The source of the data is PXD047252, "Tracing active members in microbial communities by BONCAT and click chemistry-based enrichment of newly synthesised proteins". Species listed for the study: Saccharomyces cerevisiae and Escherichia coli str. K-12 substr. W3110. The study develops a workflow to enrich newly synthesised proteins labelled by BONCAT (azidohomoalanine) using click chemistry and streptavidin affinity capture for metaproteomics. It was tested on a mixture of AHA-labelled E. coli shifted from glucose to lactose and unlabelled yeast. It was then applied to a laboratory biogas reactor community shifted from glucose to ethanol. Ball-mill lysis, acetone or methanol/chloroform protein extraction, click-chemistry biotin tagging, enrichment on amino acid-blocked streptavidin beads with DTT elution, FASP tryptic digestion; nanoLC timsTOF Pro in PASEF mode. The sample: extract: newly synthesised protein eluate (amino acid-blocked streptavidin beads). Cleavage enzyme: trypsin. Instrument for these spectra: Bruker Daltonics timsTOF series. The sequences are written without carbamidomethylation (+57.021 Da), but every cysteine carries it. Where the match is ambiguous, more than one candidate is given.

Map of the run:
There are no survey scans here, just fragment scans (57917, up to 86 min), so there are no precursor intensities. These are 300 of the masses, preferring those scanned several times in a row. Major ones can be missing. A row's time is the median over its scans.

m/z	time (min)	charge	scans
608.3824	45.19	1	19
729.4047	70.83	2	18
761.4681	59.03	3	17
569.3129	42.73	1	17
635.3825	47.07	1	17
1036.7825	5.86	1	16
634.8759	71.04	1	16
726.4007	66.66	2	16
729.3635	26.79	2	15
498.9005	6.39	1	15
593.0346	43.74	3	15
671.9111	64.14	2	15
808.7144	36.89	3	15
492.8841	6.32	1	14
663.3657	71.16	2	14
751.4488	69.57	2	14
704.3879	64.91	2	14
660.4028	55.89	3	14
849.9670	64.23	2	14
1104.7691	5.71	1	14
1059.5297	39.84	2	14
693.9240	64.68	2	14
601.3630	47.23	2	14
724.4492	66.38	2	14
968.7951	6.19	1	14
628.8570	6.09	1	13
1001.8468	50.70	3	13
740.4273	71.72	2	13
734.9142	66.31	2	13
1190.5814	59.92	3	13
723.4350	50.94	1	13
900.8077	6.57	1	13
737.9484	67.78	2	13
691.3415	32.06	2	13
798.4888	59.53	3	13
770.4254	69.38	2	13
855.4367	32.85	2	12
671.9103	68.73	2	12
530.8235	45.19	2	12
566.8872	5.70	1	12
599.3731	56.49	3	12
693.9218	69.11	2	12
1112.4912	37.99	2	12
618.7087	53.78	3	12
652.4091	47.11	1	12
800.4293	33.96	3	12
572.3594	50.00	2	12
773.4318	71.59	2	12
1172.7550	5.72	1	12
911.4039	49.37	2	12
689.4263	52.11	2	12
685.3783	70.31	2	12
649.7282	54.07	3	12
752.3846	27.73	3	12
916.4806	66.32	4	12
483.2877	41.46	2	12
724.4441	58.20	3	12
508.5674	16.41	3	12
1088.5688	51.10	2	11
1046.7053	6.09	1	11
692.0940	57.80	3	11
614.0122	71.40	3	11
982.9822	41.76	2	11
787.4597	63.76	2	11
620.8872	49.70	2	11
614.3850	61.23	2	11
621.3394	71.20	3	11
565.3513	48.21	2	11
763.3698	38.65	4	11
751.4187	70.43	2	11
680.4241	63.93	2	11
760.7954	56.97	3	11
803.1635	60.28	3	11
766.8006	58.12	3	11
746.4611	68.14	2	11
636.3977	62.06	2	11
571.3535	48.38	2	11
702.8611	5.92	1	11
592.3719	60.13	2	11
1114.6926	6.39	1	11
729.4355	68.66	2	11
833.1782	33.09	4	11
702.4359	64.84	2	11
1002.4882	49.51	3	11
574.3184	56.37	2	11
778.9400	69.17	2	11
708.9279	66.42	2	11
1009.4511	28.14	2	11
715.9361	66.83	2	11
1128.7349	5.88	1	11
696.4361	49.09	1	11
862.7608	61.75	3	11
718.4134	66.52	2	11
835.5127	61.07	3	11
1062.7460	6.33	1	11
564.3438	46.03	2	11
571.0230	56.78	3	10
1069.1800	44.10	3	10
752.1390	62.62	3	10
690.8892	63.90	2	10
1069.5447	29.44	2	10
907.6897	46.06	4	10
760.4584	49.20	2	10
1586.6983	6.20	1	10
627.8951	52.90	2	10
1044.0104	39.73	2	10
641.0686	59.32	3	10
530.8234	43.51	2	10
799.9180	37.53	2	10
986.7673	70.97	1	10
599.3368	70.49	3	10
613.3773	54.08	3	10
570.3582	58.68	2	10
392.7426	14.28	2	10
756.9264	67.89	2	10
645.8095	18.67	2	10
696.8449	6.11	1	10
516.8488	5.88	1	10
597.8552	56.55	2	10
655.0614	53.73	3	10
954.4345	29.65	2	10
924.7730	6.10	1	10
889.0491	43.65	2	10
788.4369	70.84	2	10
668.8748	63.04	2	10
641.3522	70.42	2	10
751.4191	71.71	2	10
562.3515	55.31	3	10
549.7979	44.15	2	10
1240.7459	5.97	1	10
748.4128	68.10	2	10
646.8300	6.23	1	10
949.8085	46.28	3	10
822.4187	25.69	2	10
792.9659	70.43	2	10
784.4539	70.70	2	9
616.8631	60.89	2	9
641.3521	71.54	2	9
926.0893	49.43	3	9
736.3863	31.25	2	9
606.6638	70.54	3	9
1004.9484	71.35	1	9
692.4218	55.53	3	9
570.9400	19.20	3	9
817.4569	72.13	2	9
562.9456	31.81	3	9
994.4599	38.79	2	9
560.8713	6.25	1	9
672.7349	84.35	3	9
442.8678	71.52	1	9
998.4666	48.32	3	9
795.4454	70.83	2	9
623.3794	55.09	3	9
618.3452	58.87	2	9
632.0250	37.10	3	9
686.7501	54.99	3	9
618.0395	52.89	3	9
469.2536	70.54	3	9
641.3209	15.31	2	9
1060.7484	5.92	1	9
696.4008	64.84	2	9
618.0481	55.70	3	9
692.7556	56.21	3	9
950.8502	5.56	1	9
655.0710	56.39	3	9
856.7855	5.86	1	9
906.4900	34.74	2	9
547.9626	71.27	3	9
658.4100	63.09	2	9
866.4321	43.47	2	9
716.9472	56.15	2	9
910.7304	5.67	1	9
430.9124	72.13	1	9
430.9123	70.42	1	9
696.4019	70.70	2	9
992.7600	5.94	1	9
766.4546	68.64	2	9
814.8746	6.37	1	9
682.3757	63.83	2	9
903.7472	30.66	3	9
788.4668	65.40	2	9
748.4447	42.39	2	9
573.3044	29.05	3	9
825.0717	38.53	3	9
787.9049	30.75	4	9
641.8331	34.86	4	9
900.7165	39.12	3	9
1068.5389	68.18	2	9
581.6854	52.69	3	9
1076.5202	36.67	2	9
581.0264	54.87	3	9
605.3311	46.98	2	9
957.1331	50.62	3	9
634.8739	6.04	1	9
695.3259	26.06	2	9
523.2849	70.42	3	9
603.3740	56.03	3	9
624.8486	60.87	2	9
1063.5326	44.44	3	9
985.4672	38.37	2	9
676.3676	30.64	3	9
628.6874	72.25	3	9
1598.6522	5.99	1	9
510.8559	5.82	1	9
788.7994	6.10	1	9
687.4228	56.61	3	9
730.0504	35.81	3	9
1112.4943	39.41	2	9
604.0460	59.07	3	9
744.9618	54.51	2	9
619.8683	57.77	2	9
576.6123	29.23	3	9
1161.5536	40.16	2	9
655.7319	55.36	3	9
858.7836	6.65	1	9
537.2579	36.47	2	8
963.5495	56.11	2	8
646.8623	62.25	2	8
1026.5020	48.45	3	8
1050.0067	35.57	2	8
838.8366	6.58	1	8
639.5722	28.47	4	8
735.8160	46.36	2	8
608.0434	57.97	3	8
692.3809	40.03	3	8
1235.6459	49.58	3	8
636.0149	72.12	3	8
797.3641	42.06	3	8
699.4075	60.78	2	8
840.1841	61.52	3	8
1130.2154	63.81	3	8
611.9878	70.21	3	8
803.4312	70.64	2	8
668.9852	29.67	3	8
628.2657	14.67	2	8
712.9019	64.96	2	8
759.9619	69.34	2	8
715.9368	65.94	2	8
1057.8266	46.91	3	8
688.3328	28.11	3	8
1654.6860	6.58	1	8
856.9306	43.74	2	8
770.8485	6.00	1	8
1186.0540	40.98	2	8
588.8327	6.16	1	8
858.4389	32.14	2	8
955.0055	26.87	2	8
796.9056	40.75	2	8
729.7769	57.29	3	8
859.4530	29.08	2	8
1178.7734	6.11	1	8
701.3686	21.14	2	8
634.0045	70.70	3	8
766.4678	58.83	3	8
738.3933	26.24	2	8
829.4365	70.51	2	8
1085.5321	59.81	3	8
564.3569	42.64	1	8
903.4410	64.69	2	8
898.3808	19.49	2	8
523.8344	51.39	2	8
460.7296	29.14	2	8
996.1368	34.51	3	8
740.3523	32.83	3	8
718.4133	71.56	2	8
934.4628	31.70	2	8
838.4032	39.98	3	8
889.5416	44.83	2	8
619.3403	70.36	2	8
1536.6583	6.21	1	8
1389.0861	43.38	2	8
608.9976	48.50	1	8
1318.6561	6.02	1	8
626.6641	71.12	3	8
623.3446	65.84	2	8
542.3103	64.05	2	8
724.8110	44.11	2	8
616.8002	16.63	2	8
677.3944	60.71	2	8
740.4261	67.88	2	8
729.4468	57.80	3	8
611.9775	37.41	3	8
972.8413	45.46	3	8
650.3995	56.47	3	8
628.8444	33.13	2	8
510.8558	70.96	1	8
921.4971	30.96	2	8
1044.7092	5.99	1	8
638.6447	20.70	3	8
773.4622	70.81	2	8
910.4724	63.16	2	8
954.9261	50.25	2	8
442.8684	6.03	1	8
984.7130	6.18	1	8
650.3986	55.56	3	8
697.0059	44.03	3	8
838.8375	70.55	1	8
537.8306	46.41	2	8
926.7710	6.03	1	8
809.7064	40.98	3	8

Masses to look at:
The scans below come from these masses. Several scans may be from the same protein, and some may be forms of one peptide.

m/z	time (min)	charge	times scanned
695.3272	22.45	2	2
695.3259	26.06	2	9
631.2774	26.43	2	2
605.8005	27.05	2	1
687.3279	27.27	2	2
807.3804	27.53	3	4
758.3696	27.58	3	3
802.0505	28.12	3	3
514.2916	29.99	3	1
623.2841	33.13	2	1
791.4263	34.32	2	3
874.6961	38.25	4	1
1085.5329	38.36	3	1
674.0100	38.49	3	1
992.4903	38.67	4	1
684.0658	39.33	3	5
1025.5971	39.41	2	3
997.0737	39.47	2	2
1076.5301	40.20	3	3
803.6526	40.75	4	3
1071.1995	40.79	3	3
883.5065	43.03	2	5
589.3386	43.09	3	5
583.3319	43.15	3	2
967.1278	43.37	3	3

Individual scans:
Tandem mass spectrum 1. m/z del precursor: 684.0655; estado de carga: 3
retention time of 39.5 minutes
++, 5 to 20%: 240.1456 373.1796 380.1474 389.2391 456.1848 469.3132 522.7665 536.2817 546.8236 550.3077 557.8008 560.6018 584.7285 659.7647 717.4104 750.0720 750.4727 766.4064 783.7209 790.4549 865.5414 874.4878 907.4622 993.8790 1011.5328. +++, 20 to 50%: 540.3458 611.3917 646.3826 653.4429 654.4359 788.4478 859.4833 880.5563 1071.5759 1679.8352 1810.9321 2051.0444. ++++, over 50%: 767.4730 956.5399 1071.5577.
Likeliest peptide: GVKALAINLVDPAAAGTVIEK
Chance of being right: 99%
Matched peaks: {"389.2391": "y3", "646.3826": "y6", "717.4104": "y7", "788.4478": "y8", "859.4833": "y9", "956.5399": "y10", "1071.5759": "y11", "536.2817": "y11^2", "469.3132": "b5", "540.3458": "b6", "653.4429": "b7", "767.4730": "b8", "880.5563": "b9", "874.4878": "y18-H2O^2"}

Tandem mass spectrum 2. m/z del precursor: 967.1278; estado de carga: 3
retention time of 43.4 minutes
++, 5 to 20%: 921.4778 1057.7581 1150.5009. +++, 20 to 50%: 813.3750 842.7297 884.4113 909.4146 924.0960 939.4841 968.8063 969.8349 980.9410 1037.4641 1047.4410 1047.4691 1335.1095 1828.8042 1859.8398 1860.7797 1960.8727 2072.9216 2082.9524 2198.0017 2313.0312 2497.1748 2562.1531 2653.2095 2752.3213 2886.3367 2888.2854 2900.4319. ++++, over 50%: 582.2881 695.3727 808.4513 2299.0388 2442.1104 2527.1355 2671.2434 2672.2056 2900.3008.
Likeliest peptide: AAPDVQLLMNDSQNDQSKQNDQIDVL
Chance of being right: 90%
Matched peaks: {"1960.8727": "y17", "980.9410": "y17^2", "582.2881": "b6", "695.3727": "b7", "808.4513": "b8", "939.4841": "b9", "2198.0017": "b20", "2313.0312": "b21", "1335.1095": "b24^2", "1037.4641": "y18-H2O^2", "921.4778": "b9-H2O"}

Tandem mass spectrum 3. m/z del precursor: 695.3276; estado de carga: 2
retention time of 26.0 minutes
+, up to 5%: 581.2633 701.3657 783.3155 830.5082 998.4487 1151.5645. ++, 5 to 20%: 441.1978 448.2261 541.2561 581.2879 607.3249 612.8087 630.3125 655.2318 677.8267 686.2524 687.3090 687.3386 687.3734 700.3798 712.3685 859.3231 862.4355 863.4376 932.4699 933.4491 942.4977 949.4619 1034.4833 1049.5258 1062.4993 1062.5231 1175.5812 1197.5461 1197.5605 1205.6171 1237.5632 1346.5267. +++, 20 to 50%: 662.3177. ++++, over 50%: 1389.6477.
Likeliest peptide: KYDDNFM[+15.9949]SVVR
Chance of being right: 25%
Matched peaks: {"607.3249": "y5", "783.3155": "b6", "1034.4833": "y9-CH4SO", "1197.5605": "y10-CH4SO", "1197.5461": "b10-H2O", "1389.6477": "precursor"}

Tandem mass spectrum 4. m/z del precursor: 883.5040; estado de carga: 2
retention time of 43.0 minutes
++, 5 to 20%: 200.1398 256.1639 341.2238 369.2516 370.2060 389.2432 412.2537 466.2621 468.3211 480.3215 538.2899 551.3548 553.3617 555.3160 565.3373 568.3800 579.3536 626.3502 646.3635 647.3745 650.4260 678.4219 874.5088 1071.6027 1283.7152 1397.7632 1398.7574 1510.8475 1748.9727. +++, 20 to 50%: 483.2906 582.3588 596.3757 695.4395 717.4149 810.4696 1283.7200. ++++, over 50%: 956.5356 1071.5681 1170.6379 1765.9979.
Against scan 1, the neutral mass is about 284.18 Da lighter. The peaks in common include scan 1's y3, y7, y10 and y11. Shifted by that mass: that scan's b6 to 256.1639 (b3 here), b7 to 369.2516 (b4 here), b8 to 483.2906 (b5 here), b9 to 596.3757 (b6 here).
Likeliest peptide: ALAINLVDPAAAGTVIEK
Chance of being right: 90%
Matched peaks: {"389.2432": "y3", "717.4149": "y7", "956.5356": "y10", "1071.5681": "y11", "1170.6379": "y12", "1283.7200": "y13", "1397.7632": "y14", "1510.8475": "y15", "256.1639": "b3", "369.2516": "b4", "483.2906": "b5", "596.3757": "b6", "695.4395": "b7", "810.4696": "b8", "466.2621": "b5-NH3", "579.3536": "b6-NH3", "678.4219": "b7-NH3", "568.3800": "a6", "874.5088": "precursor-H2O^2", "1765.9979": "precursor", "412.2537": "int LAIN", "1398.7574": "y14+i"}

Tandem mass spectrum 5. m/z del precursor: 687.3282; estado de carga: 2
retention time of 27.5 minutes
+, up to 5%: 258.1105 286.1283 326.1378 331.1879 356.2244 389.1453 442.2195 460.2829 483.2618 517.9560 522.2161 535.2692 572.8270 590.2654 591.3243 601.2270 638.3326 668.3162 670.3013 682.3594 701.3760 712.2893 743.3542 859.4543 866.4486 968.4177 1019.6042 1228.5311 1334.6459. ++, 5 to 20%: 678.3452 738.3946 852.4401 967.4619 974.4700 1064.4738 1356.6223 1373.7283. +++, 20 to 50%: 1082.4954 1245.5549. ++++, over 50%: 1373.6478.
Likeliest peptide: KYDDNFMSVVR
Chance of being right: 99%
Matched peaks: {"460.2829": "y4", "591.3243": "y5", "738.3946": "y6", "852.4401": "y7", "967.4619": "y8", "1082.4954": "y9", "1245.5549": "y10", "522.2161": "b4", "356.2244": "y3-NH3", "1064.4738": "y9-H2O", "1228.5311": "y10-NH3", "1373.6478": "precursor"}

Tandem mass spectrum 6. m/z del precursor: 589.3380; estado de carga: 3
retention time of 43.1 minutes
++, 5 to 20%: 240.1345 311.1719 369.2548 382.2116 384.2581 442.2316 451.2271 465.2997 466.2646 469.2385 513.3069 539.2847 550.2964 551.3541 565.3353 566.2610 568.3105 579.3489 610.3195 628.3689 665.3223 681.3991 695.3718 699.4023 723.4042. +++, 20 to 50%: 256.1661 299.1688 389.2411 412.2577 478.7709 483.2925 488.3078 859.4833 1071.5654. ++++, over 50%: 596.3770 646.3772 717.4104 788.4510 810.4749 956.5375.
Same neutral mass as scan 4, at another charge and at about the same time. The peaks in common include scan 4's b4, b5, b6, b8, y3, y7, y10 and y11.
Likeliest peptide: ALAINLVDPAAAGTVIEK
Chance of being right: 99%
Matched peaks: {"389.2411": "y3", "488.3078": "y4", "646.3772": "y6", "717.4104": "y7", "788.4510": "y8", "859.4833": "y9", "956.5375": "y10", "478.7709": "y10^2", "1071.5654": "y11", "256.1661": "b3", "369.2548": "b4", "483.2925": "b5", "596.3770": "b6", "810.4749": "b8", "628.3689": "y6-H2O", "699.4023": "y7-H2O", "466.2646": "b5-NH3", "579.3489": "b6-NH3", "240.1345": "int PAA", "299.1688": "int AIN", "311.1719": "int PAAA", "412.2577": "int LAIN", "442.2316": "int NLVD", "469.2385": "int PAAAGT"}

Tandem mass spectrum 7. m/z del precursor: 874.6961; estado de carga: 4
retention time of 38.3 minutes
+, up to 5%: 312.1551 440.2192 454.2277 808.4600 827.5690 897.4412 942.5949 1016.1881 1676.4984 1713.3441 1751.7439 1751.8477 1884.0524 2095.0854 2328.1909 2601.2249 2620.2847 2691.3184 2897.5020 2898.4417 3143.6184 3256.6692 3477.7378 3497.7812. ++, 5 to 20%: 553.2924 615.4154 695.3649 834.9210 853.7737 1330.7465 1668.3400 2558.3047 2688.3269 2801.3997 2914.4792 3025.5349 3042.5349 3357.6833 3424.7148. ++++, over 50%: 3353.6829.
Likeliest peptide: AAPDVQLLMNDSQNDQSKQNDQIDVLLAKGVK
Chance of being right: 90%
Matched peaks: {"615.4154": "y6", "827.5690": "y8", "942.5949": "y9", "1884.0524": "y17", "2328.1909": "y21", "2688.3269": "y24", "2801.3997": "y25", "2914.4792": "y26", "3042.5349": "y27", "3353.6829": "y30", "3424.7148": "y31", "454.2277": "b5", "695.3649": "b7", "808.4600": "b8", "2095.0854": "y19-H2O", "3025.5349": "y27-NH3", "1668.3400": "y30-H2O^2", "312.1551": "int PDV", "553.2924": "int PDVQL"}

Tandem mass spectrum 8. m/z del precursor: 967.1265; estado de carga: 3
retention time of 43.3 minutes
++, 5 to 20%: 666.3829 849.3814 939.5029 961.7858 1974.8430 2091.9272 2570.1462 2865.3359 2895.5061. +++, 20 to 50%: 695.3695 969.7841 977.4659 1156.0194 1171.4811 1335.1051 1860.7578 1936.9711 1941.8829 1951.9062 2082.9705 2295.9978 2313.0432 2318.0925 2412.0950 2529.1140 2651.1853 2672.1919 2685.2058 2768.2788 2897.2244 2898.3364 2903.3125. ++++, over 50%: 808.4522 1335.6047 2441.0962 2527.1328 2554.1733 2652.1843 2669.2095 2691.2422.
The same precursor as scan 2 and at about the same time. The peaks in common include scan 2's b7, b8, b9, b21 and b24^2.
Likeliest peptide: AAPDVQLLMNDSQNDQSKQNDQIDVL
Chance of being right: 90%
Matched peaks: {"2091.9272": "y18", "2318.0925": "y20", "695.3695": "b7", "808.4522": "b8", "939.5029": "b9", "2313.0432": "b21", "2441.0962": "b22", "2554.1733": "b23", "2669.2095": "b24", "1335.1051": "b24^2", "2768.2788": "b25", "2295.9978": "b21-NH3", "2651.1853": "b24-H2O", "2652.1843": "b24-NH3", "666.3829": "int PDVQLL", "1335.6047": "b24^2+i"}

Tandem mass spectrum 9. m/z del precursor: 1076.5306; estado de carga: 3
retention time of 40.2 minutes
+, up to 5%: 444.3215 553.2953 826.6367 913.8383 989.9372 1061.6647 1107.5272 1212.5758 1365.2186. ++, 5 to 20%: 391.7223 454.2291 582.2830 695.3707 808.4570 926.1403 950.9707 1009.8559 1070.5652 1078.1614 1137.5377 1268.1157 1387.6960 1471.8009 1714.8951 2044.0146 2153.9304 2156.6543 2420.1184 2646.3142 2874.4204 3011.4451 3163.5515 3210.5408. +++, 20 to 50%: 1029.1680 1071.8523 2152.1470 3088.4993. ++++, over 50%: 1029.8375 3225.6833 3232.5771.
Against scan 7, this peptide measures about 268.19 Da lighter. Shared peaks include that scan's b5, b7 and b8. Shifted by that mass: scan 7's y24 to 2420.1184 (y21 here), y26 to 2646.3142 (y23 here).
Likeliest peptide: AAPDVQLLM[+15.9949]NDSQNDQSKQNDQIDVLLAK
Chance of being right: 90%
Matched peaks: {"444.3215": "y4", "1471.8009": "y13", "1714.8951": "y15", "2044.0146": "y18", "2420.1184": "y21", "2646.3142": "y23", "1387.6960": "y24^2", "1029.1680": "y27^3", "454.2291": "b5", "582.2830": "b6", "695.3707": "b7", "808.4570": "b8", "1107.5272": "b20^2"}

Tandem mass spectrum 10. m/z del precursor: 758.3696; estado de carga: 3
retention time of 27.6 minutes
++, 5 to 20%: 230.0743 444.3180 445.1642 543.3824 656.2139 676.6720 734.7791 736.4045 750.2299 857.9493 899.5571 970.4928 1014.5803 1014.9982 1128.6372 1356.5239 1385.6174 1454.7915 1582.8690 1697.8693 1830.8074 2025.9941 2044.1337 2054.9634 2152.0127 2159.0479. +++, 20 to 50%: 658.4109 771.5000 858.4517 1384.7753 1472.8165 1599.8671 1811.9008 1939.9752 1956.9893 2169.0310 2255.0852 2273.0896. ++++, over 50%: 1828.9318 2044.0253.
Likeliest peptide: NDSQNDQSKQNDQIDVLLAK
Chance of being right: 99%
Matched peaks: {"444.3180": "y4", "543.3824": "y5", "658.4109": "y6", "771.5000": "y7", "899.5571": "y8", "1014.5803": "y9", "1384.7753": "y12", "736.4045": "y13^2", "1599.8671": "y14", "857.9493": "y15^2", "1828.9318": "y16", "1956.9893": "y17", "2044.0253": "y18", "2159.0479": "y19", "230.0743": "b2", "445.1642": "b4", "1454.7915": "y13-NH3", "1697.8693": "y15-NH3", "1811.9008": "y16-NH3", "1939.9752": "y17-NH3", "970.4928": "y17-NH3^2", "2025.9941": "y18-H2O", "1356.5239": "b12-H2O", "2273.0896": "precursor", "858.4517": "y15^2+i"}

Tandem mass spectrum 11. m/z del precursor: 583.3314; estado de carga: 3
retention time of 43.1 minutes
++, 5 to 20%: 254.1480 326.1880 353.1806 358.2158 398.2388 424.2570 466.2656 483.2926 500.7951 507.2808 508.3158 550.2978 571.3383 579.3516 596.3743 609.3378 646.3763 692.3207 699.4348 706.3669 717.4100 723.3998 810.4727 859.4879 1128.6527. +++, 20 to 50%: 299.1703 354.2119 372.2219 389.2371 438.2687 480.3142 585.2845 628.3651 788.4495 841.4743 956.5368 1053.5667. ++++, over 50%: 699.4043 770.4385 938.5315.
Likeliest peptide: none found

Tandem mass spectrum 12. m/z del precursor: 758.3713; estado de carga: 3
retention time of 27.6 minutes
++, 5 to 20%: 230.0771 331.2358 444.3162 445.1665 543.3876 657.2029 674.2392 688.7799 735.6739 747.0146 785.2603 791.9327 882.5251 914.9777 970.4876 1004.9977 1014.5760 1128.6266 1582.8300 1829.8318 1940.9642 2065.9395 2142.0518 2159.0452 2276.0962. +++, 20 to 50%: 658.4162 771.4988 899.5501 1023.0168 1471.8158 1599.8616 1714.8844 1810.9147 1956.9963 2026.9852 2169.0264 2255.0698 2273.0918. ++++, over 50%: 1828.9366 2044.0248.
The same precursor as scan 10 and at about the same time. Shared peaks include that scan's y7, y8, y9, y14, y16, y17, y18 and y19.
Likeliest peptide: NDSQNDQSKQNDQIDVLLAK
Chance of being right: 99%
Matched peaks: {"331.2358": "y3", "444.3162": "y4", "543.3876": "y5", "658.4162": "y6", "771.4988": "y7", "899.5501": "y8", "1014.5760": "y9", "1128.6266": "y10", "1471.8158": "y13", "1599.8616": "y14", "1714.8844": "y15", "1828.9366": "y16", "914.9777": "y16^2", "1956.9963": "y17", "2044.0248": "y18", "2159.0452": "y19", "230.0771": "b2", "445.1665": "b4", "674.2392": "b6", "882.5251": "y8-NH3", "1582.8300": "y14-NH3", "791.9327": "y14-NH3^2", "1810.9147": "y16-H2O", "970.4876": "y17-NH3^2", "2026.9852": "y18-NH3", "2142.0518": "y19-NH3", "657.2029": "b6-NH3", "785.2603": "b7-NH3", "2273.0918": "precursor"}

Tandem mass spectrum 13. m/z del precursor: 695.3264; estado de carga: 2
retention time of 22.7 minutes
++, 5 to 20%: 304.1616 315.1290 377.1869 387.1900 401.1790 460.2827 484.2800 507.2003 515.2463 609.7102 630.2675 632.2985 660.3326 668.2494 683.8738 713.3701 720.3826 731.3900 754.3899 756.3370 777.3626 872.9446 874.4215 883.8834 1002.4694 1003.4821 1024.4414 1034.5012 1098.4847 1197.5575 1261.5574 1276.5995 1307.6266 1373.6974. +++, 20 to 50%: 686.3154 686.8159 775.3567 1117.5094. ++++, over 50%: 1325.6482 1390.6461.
Relative to scan 5, the neutral mass is about 16.00 Da heavier. The peaks in common include scan 5's y4. Shifted by that mass: scan 5's y6 to 754.3899, y9 to 1098.4847, y10 to 1261.5574.
Likeliest peptide: KYDDNFM[+15.9949]SVVR
Chance of being right: 85%
Matched peaks: {"460.2827": "y4", "304.1616": "y5^2", "754.3899": "y6", "1098.4847": "y9", "1261.5574": "y10", "1197.5575": "y10-CH4SO", "686.3154": "precursor-H2O^2", "686.8159": "precursor-NH3^2"}

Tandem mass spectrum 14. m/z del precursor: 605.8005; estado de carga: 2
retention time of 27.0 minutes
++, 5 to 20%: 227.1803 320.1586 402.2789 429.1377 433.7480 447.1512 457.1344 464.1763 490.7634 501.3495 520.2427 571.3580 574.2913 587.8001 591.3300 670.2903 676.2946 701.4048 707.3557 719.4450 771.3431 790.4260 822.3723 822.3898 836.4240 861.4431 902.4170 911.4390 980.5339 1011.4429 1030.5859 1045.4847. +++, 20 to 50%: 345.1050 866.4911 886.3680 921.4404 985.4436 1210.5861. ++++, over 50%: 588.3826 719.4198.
Likeliest peptide: DDNFMSVVRK
Chance of being right: 99%
Matched peaks: {"402.2789": "y3", "501.3495": "y4", "588.3826": "y5", "719.4198": "y6", "866.4911": "y7", "433.7480": "y7^2", "980.5339": "y8", "490.7634": "y8^2", "345.1050": "b3", "571.3580": "y5-NH3", "701.4048": "y6-H2O", "1210.5861": "precursor"}

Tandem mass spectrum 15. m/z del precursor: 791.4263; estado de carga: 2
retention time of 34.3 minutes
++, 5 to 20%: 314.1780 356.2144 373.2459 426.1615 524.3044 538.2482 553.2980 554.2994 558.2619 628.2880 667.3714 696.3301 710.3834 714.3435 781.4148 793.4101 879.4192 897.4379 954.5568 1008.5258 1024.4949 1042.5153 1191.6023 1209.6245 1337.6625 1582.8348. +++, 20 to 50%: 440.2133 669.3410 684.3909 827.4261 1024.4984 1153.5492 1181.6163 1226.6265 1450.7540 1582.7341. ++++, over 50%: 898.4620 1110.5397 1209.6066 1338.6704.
Likeliest peptide: AIEQDAKAAPDVQLL
Chance of being right: 99%
Matched peaks: {"373.2459": "y3", "684.3909": "y6", "954.5568": "y9", "628.2880": "b6", "827.4261": "b8", "898.4620": "b9", "1110.5397": "b11", "1209.6066": "b12", "1337.6625": "b13", "669.3410": "b13^2", "1450.7540": "b14", "356.2144": "y3-NH3", "667.3714": "y6-NH3", "1191.6023": "b12-H2O", "1181.6163": "a12", "440.2133": "int PDVQ", "553.2980": "int PDVQL"}

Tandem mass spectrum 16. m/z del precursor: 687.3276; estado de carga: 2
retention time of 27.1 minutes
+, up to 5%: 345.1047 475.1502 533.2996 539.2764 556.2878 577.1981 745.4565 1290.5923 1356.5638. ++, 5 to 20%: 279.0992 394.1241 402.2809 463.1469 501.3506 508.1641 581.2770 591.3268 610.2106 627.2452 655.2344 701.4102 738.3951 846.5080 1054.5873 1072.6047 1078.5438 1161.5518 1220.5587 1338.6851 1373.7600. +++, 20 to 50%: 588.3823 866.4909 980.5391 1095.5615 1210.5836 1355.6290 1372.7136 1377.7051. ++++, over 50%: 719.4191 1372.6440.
Against scan 14, the neutral mass is about 163.05 Da heavier. Shared peaks include that scan's y3, y4, y5, y6, y7 and y8. Shifted by that mass: that scan's b3 to 508.1641 (b4 here).
Likeliest peptide: YDDNFMSVVRK
Chance of being right: 99%
Matched peaks: {"402.2809": "y3", "501.3506": "y4", "588.3823": "y5", "719.4191": "y6", "866.4909": "y7", "980.5391": "y8", "1095.5615": "y9", "1210.5836": "y10", "279.0992": "b2", "394.1241": "b3", "508.1641": "b4", "655.2344": "b5", "701.4102": "y6-H2O", "1078.5438": "y9-NH3", "539.2764": "y9-H2O^2", "345.1047": "int DDN"}

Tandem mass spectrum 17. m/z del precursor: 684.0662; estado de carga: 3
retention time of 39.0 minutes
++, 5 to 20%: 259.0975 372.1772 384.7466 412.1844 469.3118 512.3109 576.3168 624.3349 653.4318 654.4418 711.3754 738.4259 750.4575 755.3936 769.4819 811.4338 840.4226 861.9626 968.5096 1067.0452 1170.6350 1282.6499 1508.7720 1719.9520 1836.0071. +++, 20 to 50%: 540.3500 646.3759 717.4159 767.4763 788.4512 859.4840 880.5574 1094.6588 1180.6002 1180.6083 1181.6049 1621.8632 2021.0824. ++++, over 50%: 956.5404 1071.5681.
The same precursor as scan 1 and at about the same time. Shared peaks include that scan's b8, b9, y6, y7, y8, y9, y10 and y11.
Likeliest peptide: GVKALAINLVDPAAAGTVIEK
Chance of being right: 99%
Matched peaks: {"646.3759": "y6", "717.4159": "y7", "788.4512": "y8", "859.4840": "y9", "956.5404": "y10", "1071.5681": "y11", "1170.6350": "y12", "469.3118": "b5", "540.3500": "b6", "653.4318": "b7", "767.4763": "b8", "880.5574": "b9", "1094.6588": "b11"}

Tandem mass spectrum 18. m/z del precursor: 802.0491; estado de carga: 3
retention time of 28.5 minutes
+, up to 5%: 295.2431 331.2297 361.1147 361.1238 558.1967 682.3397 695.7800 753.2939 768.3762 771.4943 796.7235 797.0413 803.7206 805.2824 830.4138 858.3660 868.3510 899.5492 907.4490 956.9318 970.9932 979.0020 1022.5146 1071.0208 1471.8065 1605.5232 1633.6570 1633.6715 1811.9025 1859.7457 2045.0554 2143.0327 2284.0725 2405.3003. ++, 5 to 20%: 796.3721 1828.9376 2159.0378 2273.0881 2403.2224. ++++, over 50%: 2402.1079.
Against scan 12, this peptide measures about 131.03 Da heavier. The peaks in common include scan 12's y3, y7, y8, y13, y16 and y19. Shifted by that mass: that scan's b2 to 361.1147 (b3 here), b6 to 805.2824 (b7 here).
Likeliest peptide: MNDSQNDQSKQNDQIDVLLAK
Chance of being right: 99%
Matched peaks: {"331.2297": "y3", "771.4943": "y7", "899.5492": "y8", "1471.8065": "y13", "1828.9376": "y16", "979.0020": "y17^2", "1022.5146": "y18^2", "2159.0378": "y19", "2273.0881": "y20", "361.1147": "b3", "805.2824": "b7", "695.7800": "b12^2", "753.2939": "b13^2", "1633.6570": "b14", "1811.9025": "y16-NH3", "1071.0208": "y19-H2O^2", "558.1967": "b5-H2O", "796.3721": "precursor-NH3^3"}

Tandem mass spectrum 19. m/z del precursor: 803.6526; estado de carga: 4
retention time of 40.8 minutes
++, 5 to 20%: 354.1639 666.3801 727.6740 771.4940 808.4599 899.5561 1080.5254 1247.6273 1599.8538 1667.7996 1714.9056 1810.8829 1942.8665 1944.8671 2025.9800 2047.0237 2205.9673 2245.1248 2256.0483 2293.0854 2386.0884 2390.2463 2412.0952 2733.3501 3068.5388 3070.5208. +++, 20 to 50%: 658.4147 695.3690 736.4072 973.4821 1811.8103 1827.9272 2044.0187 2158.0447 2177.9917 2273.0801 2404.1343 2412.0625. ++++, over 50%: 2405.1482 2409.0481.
Against scan 9, the neutral mass is about 15.99 Da lighter. Recurring here: that scan's b7, b8, y15 and y18. Shifted by that mass: that scan's y21 to 2404.1343.
Likeliest peptide: AAPDVQLLMNDSQNDQSKQNDQIDVLLAK
Chance of being right: 90%
Matched peaks: {"658.4147": "y6", "771.4940": "y7", "899.5561": "y8", "736.4072": "y13^2", "1599.8538": "y14", "1714.9056": "y15", "2044.0187": "y18", "2273.0801": "y20", "2404.1343": "y21", "695.3690": "b7", "808.4599": "b8", "2025.9800": "y18-H2O", "2256.0483": "y20-NH3", "2386.0884": "y21-H2O", "666.3801": "int PDVQLL", "2405.1482": "y21+i"}

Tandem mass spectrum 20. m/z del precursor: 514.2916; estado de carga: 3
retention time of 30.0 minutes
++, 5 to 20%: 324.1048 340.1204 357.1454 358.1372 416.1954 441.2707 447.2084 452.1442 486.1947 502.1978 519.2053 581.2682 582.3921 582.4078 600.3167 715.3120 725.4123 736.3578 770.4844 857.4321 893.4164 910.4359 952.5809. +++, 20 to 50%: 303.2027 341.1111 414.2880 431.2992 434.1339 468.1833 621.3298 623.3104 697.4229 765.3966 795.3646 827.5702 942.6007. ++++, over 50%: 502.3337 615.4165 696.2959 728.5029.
Relative to scan 7, the neutral mass is about 1954.90 Da lighter. Shared peaks include scan 7's y6, y8 and y9.
Likeliest peptide: QNDQIDVLLAKGVK
Chance of being right: 99%
Matched peaks: {"303.2027": "y3", "431.2992": "y4", "502.3337": "y5", "615.4165": "y6", "728.5029": "y7", "827.5702": "y8", "414.2880": "y8^2", "942.6007": "y9", "358.1372": "b3", "486.1947": "b4", "340.1204": "b3-H2O", "341.1111": "b3-NH3", "468.1833": "b4-H2O", "581.2682": "b5-H2O", "696.2959": "b6-H2O", "795.3646": "b7-H2O", "441.2707": "int IDVL"}

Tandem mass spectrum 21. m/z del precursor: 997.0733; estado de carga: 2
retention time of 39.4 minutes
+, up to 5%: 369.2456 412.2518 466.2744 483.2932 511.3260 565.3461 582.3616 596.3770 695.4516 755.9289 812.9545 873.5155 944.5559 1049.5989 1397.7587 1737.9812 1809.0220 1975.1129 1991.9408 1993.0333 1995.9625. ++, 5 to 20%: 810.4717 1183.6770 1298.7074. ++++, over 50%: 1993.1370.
Compared with scan 4, the neutral mass is about 227.14 Da heavier. The peaks in common include that scan's b4, b5, b6, b7 and b8. Shifted by that mass: scan 4's y7 to 944.5559 (y9 here), y10 to 1183.6770 (y12 here), y11 to 1298.7074 (y13 here), y15 to 1737.9812 (y17 here).
Likeliest peptide: ALAINLVDPAAAGTVIEKAR
Chance of being right: 90%
Matched peaks: {"873.5155": "y8", "944.5559": "y9", "1183.6770": "y12", "1298.7074": "y13", "755.9289": "y15^2", "812.9545": "y16^2", "1737.9812": "y17", "1809.0220": "y18", "369.2456": "b4", "483.2932": "b5", "596.3770": "b6", "695.4516": "b7", "810.4717": "b8", "1049.5989": "b11", "1993.1370": "precursor"}

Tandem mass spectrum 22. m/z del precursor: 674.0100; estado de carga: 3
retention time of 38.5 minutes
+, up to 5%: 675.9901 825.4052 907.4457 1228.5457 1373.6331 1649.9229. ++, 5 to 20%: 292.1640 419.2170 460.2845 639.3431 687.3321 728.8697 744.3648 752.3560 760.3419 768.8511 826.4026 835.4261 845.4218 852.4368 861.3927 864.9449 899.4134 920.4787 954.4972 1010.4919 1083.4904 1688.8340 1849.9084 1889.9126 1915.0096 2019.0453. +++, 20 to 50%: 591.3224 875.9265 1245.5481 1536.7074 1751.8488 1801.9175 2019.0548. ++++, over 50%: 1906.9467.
Against scan 5, this peptide measures about 646.37 Da heavier. Shared peaks include that scan's y4, y5, y7 and y10.
Likeliest peptide: IGVTIYKYDDNFMSVVR
Chance of being right: 99%
Matched peaks: {"460.2845": "y4", "591.3224": "y5", "852.4368": "y7", "1245.5481": "y10", "1373.6331": "y11", "687.3321": "y11^2", "1536.7074": "y12", "768.8511": "y12^2", "825.4052": "y13^2", "875.9265": "y14^2", "1849.9084": "y15", "1906.9467": "y16", "835.4261": "y7-NH3", "1228.5457": "y10-NH3", "760.3419": "y12-NH3^2", "1889.9126": "y16-NH3", "292.1640": "int YK"}

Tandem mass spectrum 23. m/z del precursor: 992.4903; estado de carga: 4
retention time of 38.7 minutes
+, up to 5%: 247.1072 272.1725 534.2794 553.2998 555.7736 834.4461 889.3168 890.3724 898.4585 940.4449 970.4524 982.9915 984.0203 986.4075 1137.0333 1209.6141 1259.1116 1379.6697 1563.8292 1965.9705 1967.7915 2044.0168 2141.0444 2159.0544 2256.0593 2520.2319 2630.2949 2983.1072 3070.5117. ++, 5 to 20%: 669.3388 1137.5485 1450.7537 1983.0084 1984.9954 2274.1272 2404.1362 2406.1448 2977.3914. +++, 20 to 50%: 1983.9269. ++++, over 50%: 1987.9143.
Compared with scan 19, this peptide measures about 755.35 Da heavier. The peaks in common include scan 19's y18 and y21. Moved by the same mass: that scan's b8 to 1563.8292 (b15 here).
Likeliest peptide: AIEQDAKAAPDVQLLMNDSQNDQSKQNDQIDVLLAK
Chance of being right: 90%
Matched peaks: {"2044.0168": "y18", "2159.0544": "y19", "1137.0333": "y20^2", "2404.1362": "y21", "1259.1116": "y22^2", "2630.2949": "y23", "1379.6697": "y24^2", "898.4585": "b9", "555.7736": "b11^2", "1209.6141": "b12", "669.3388": "b13^2", "1450.7537": "b14", "1563.8292": "b15", "2141.0444": "y19-H2O", "2256.0593": "y20-NH3", "553.2998": "int PDVQL"}

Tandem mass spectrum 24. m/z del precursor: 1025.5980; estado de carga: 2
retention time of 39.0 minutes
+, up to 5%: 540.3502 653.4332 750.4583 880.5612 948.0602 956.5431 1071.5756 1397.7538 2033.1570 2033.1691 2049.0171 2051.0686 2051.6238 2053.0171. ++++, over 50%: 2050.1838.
The same neutral mass as scan 17, at another charge and at about the same time. Shared peaks include that scan's b6, b7, b9, y10 and y11.
Likeliest peptide: GVKALAINLVDPAAAGTVIEK
Chance of being right: 90%
Matched peaks: {"956.5431": "y10", "1071.5756": "y11", "1397.7538": "y14", "540.3502": "b6", "653.4332": "b7", "880.5612": "b9", "750.4583": "b8-NH3", "2050.1838": "precursor"}

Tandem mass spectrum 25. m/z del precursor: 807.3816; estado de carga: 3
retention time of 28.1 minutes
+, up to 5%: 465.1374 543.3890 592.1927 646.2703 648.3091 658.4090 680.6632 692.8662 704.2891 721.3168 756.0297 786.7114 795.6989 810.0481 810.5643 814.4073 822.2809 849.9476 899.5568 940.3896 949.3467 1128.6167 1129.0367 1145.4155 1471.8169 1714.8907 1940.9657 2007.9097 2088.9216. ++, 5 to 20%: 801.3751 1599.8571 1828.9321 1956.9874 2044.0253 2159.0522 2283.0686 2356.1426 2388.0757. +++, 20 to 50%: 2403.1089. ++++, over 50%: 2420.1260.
Against scan 18, the neutral mass is about 16.00 Da heavier. Shared peaks include scan 18's y8, y13, y16 and y19.
Likeliest peptide: M[+15.9949]NDSQNDQSKQNDQIDVLLAK
Chance of being right: 99%
Matched peaks: {"543.3890": "y5", "658.4090": "y6", "899.5568": "y8", "1128.6167": "y10", "1471.8169": "y13", "1599.8571": "y14", "1714.8907": "y15", "1828.9321": "y16", "1956.9874": "y17", "2044.0253": "y18", "2159.0522": "y19", "592.1927": "b5", "949.3467": "b8", "801.3751": "precursor-H2O^3", "2420.1260": "precursor"}

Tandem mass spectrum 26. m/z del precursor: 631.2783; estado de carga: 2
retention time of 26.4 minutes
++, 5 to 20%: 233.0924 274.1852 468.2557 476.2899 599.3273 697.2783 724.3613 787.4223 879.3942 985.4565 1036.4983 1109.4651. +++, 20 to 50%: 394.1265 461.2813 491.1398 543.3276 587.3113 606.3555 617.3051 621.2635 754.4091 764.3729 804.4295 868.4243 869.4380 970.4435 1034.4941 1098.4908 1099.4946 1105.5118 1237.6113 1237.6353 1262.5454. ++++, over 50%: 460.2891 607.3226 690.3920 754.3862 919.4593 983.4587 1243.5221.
Against scan 13, this peptide measures about 128.10 Da lighter. Recurring here: scan 13's y4, y6 and y9.
Likeliest peptide: YDDNFM[+15.9949]SVVR
Chance of being right: 99%
Matched peaks: {"274.1852": "y2", "460.2891": "y4", "607.3226": "y5", "754.3862": "y6", "868.4243": "y7", "983.4587": "y8", "1098.4908": "y9", "394.1265": "b3", "543.3276": "y5-CH4SO", "690.3920": "y6-CH4SO", "804.4295": "y7-CH4SO", "919.4593": "y8-CH4SO", "1034.4941": "y9-CH4SO", "491.1398": "b4-NH3", "1099.4946": "y9+i"}

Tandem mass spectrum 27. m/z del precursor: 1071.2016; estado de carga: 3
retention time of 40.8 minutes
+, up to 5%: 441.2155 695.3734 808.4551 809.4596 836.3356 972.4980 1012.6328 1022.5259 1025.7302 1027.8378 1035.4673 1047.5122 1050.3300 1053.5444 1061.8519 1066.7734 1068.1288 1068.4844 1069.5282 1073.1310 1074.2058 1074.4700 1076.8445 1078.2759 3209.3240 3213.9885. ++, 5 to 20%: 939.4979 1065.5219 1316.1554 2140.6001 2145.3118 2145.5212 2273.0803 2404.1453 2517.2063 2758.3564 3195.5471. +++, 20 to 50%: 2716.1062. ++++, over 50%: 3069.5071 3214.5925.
The same neutral mass as scan 19, in a different charge state and at about the same time. The peaks in common include that scan's b7, b8, y20 and y21.
Likeliest peptide: AAPDVQLLMNDSQNDQSKQNDQIDVLLAK
Chance of being right: 90%
Matched peaks: {"1022.5259": "y18^2", "2273.0803": "y20", "2404.1453": "y21", "2517.2063": "y22", "2758.3564": "y24", "3069.5071": "y27", "695.3734": "b7", "808.4551": "b8", "939.4979": "b9", "1053.5444": "b10", "1065.5219": "precursor-NH3^3"}

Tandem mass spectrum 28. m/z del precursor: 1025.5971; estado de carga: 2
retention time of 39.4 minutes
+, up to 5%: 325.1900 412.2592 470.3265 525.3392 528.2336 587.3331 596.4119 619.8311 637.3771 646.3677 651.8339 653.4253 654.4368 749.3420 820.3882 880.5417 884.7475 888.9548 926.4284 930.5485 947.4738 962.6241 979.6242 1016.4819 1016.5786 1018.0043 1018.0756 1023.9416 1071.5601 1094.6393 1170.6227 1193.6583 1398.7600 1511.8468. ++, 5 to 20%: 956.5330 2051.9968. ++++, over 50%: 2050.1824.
The same precursor as scan 24 and at about the same time. The peaks in common include scan 24's b7, b9, y10 and y11.
Likeliest peptide: GVKALAINLVDPAAAGTVIEK
Chance of being right: 90%
Matched peaks: {"646.3677": "y6", "956.5330": "y10", "1071.5601": "y11", "1170.6227": "y12", "653.4253": "b7", "880.5417": "b9", "979.6242": "b10", "1094.6393": "b11", "1016.5786": "precursor-H2O^2"}

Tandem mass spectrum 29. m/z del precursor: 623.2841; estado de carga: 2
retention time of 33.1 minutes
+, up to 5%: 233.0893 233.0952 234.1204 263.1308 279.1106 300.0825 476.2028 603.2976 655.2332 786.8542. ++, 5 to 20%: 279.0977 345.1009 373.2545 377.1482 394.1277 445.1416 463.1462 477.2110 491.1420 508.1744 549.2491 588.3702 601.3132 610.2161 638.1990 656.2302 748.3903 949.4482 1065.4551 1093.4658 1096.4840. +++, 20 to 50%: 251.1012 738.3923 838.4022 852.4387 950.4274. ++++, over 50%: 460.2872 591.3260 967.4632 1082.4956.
Relative to scan 26, this peptide measures about 15.99 Da lighter. The peaks in common include that scan's b3 and y4. Shifted by that mass: scan 26's y5 to 591.3260, y6 to 738.3923, y7 to 852.4387, y8 to 967.4632, y9 to 1082.4956.
Likeliest peptide: YDDNFMSVVR
Chance of being right: 99%
Matched peaks: {"373.2545": "y3", "460.2872": "y4", "591.3260": "y5", "738.3923": "y6", "852.4387": "y7", "967.4632": "y8", "1082.4956": "y9", "279.0977": "b2", "394.1277": "b3", "508.1744": "b4", "655.2332": "b5", "949.4482": "y8-H2O", "950.4274": "y8-NH3", "1065.4551": "y9-NH3", "491.1420": "b4-NH3", "638.1990": "b5-NH3", "251.1012": "a2", "345.1009": "int DDN", "377.1482": "int DNF"}

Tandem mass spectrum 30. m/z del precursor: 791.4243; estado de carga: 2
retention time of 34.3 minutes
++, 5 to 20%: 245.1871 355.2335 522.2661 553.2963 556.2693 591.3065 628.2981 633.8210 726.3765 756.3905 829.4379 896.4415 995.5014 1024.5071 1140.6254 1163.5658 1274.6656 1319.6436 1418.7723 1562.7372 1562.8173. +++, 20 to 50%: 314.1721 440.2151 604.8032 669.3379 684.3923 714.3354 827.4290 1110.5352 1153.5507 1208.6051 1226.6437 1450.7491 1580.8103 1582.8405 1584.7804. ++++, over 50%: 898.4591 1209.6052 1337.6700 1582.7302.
Same precursor as scan 15 and at about the same time. Shared peaks include that scan's b8, b9, b11, b12, b13, b13^2, b14 and y6.
Likeliest peptide: AIEQDAKAAPDVQLL
Chance of being right: 99%
Matched peaks: {"245.1871": "y2", "684.3923": "y6", "1140.6254": "y11", "314.1721": "b3", "628.2981": "b6", "756.3905": "b7", "827.4290": "b8", "898.4591": "b9", "995.5014": "b10", "1110.5352": "b11", "1209.6052": "b12", "1337.6700": "b13", "669.3379": "b13^2", "1450.7491": "b14", "355.2335": "y3-H2O", "1319.6436": "b13-H2O", "440.2151": "int PDVQ", "553.2963": "int PDVQL"}

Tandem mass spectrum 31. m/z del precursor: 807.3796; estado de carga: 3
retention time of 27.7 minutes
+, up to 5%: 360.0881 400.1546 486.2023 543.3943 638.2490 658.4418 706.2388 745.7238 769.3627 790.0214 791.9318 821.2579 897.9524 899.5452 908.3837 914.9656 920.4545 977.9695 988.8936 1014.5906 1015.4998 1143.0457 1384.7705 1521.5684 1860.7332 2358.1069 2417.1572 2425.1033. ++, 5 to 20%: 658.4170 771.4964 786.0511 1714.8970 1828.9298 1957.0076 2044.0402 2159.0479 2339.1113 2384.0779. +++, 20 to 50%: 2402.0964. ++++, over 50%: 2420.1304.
The same precursor as scan 25 and at about the same time. Recurring here: scan 25's y5, y6, y8, y15, y16, y17, y18 and y19.
Likeliest peptide: M[+15.9949]NDSQNDQSKQNDQIDVLLAK
Chance of being right: 99%
Matched peaks: {"543.3943": "y5", "658.4170": "y6", "771.4964": "y7", "899.5452": "y8", "1014.5906": "y9", "1384.7705": "y12", "1714.8970": "y15", "1828.9298": "y16", "914.9656": "y16^2", "1957.0076": "y17", "2044.0402": "y18", "2159.0479": "y19", "706.2388": "b6", "821.2579": "b7", "1521.5684": "b13", "791.9318": "y14-NH3^2", "360.0881": "b3-NH3", "638.2490": "b11-NH3^2", "1860.7332": "b16-NH3", "786.0511": "precursor-CH4SO^3", "2420.1304": "precursor"}

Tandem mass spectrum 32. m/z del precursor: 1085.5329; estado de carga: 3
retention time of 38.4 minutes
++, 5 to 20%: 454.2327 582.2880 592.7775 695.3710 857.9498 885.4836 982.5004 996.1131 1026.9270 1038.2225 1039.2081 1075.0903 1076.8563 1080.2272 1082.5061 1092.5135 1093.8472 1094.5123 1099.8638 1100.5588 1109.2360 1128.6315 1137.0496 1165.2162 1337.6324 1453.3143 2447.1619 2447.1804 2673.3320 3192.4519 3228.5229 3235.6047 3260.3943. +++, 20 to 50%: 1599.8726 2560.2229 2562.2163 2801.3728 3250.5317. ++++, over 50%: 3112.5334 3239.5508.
Likeliest peptide: not identified

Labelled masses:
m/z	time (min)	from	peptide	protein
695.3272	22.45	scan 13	KYDDNFM[+15.9949]SVVR	mglB
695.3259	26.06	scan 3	KYDDNFM[+15.9949]SVVR (only a guess)	mglB, if the peptide is right
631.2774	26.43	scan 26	YDDNFM[+15.9949]SVVR	mglB
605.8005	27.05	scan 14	DDNFMSVVRK	mglB
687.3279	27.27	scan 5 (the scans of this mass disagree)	KYDDNFMSVVR	mglB
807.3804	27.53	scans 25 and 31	M[+15.9949]NDSQNDQSKQNDQIDVLLAK	mglB
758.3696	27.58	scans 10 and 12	NDSQNDQSKQNDQIDVLLAK	mglB
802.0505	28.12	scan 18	MNDSQNDQSKQNDQIDVLLAK	mglB
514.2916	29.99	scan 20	QNDQIDVLLAKGVK	mglB
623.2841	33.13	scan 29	YDDNFMSVVR	mglB
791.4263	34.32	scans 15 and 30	AIEQDAKAAPDVQLL	mglB
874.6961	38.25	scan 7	AAPDVQLLMNDSQNDQSKQNDQIDVLLAKGVK	mglB
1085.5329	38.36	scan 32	unassigned	-
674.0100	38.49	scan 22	IGVTIYKYDDNFMSVVR	mglB
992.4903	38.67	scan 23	AIEQDAKAAPDVQLLMNDSQNDQSKQNDQIDVLLAK	mglB
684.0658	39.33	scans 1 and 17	GVKALAINLVDPAAAGTVIEK	mglB
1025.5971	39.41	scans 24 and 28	GVKALAINLVDPAAAGTVIEK	mglB
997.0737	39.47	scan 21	ALAINLVDPAAAGTVIEKAR	mglB
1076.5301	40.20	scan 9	AAPDVQLLM[+15.9949]NDSQNDQSKQNDQIDVLLAK	mglB
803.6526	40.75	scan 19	AAPDVQLLMNDSQNDQSKQNDQIDVLLAK	mglB
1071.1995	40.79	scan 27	AAPDVQLLMNDSQNDQSKQNDQIDVLLAK	mglB
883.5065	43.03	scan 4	ALAINLVDPAAAGTVIEK	mglB
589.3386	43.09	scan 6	ALAINLVDPAAAGTVIEK	mglB
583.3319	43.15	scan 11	unassigned	-
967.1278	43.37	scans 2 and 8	AAPDVQLLMNDSQNDQSKQNDQIDVL	mglB

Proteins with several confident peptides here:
- Scans 1, 2, 4, 5, 6, 7, 8, 9, 10, 12, 13, 14, 15, 16, 17, 18, 19, 20, 21, 22, 23, 24, 25, 26, 27, 28, 29, 30 and 31: 16 peptides of D-galactose/methyl-galactoside binding periplasmic protein MglB (mglB, P0AEE5). These scans cover residues 28-104 of its 332 residues. Scan 3 may belong here too.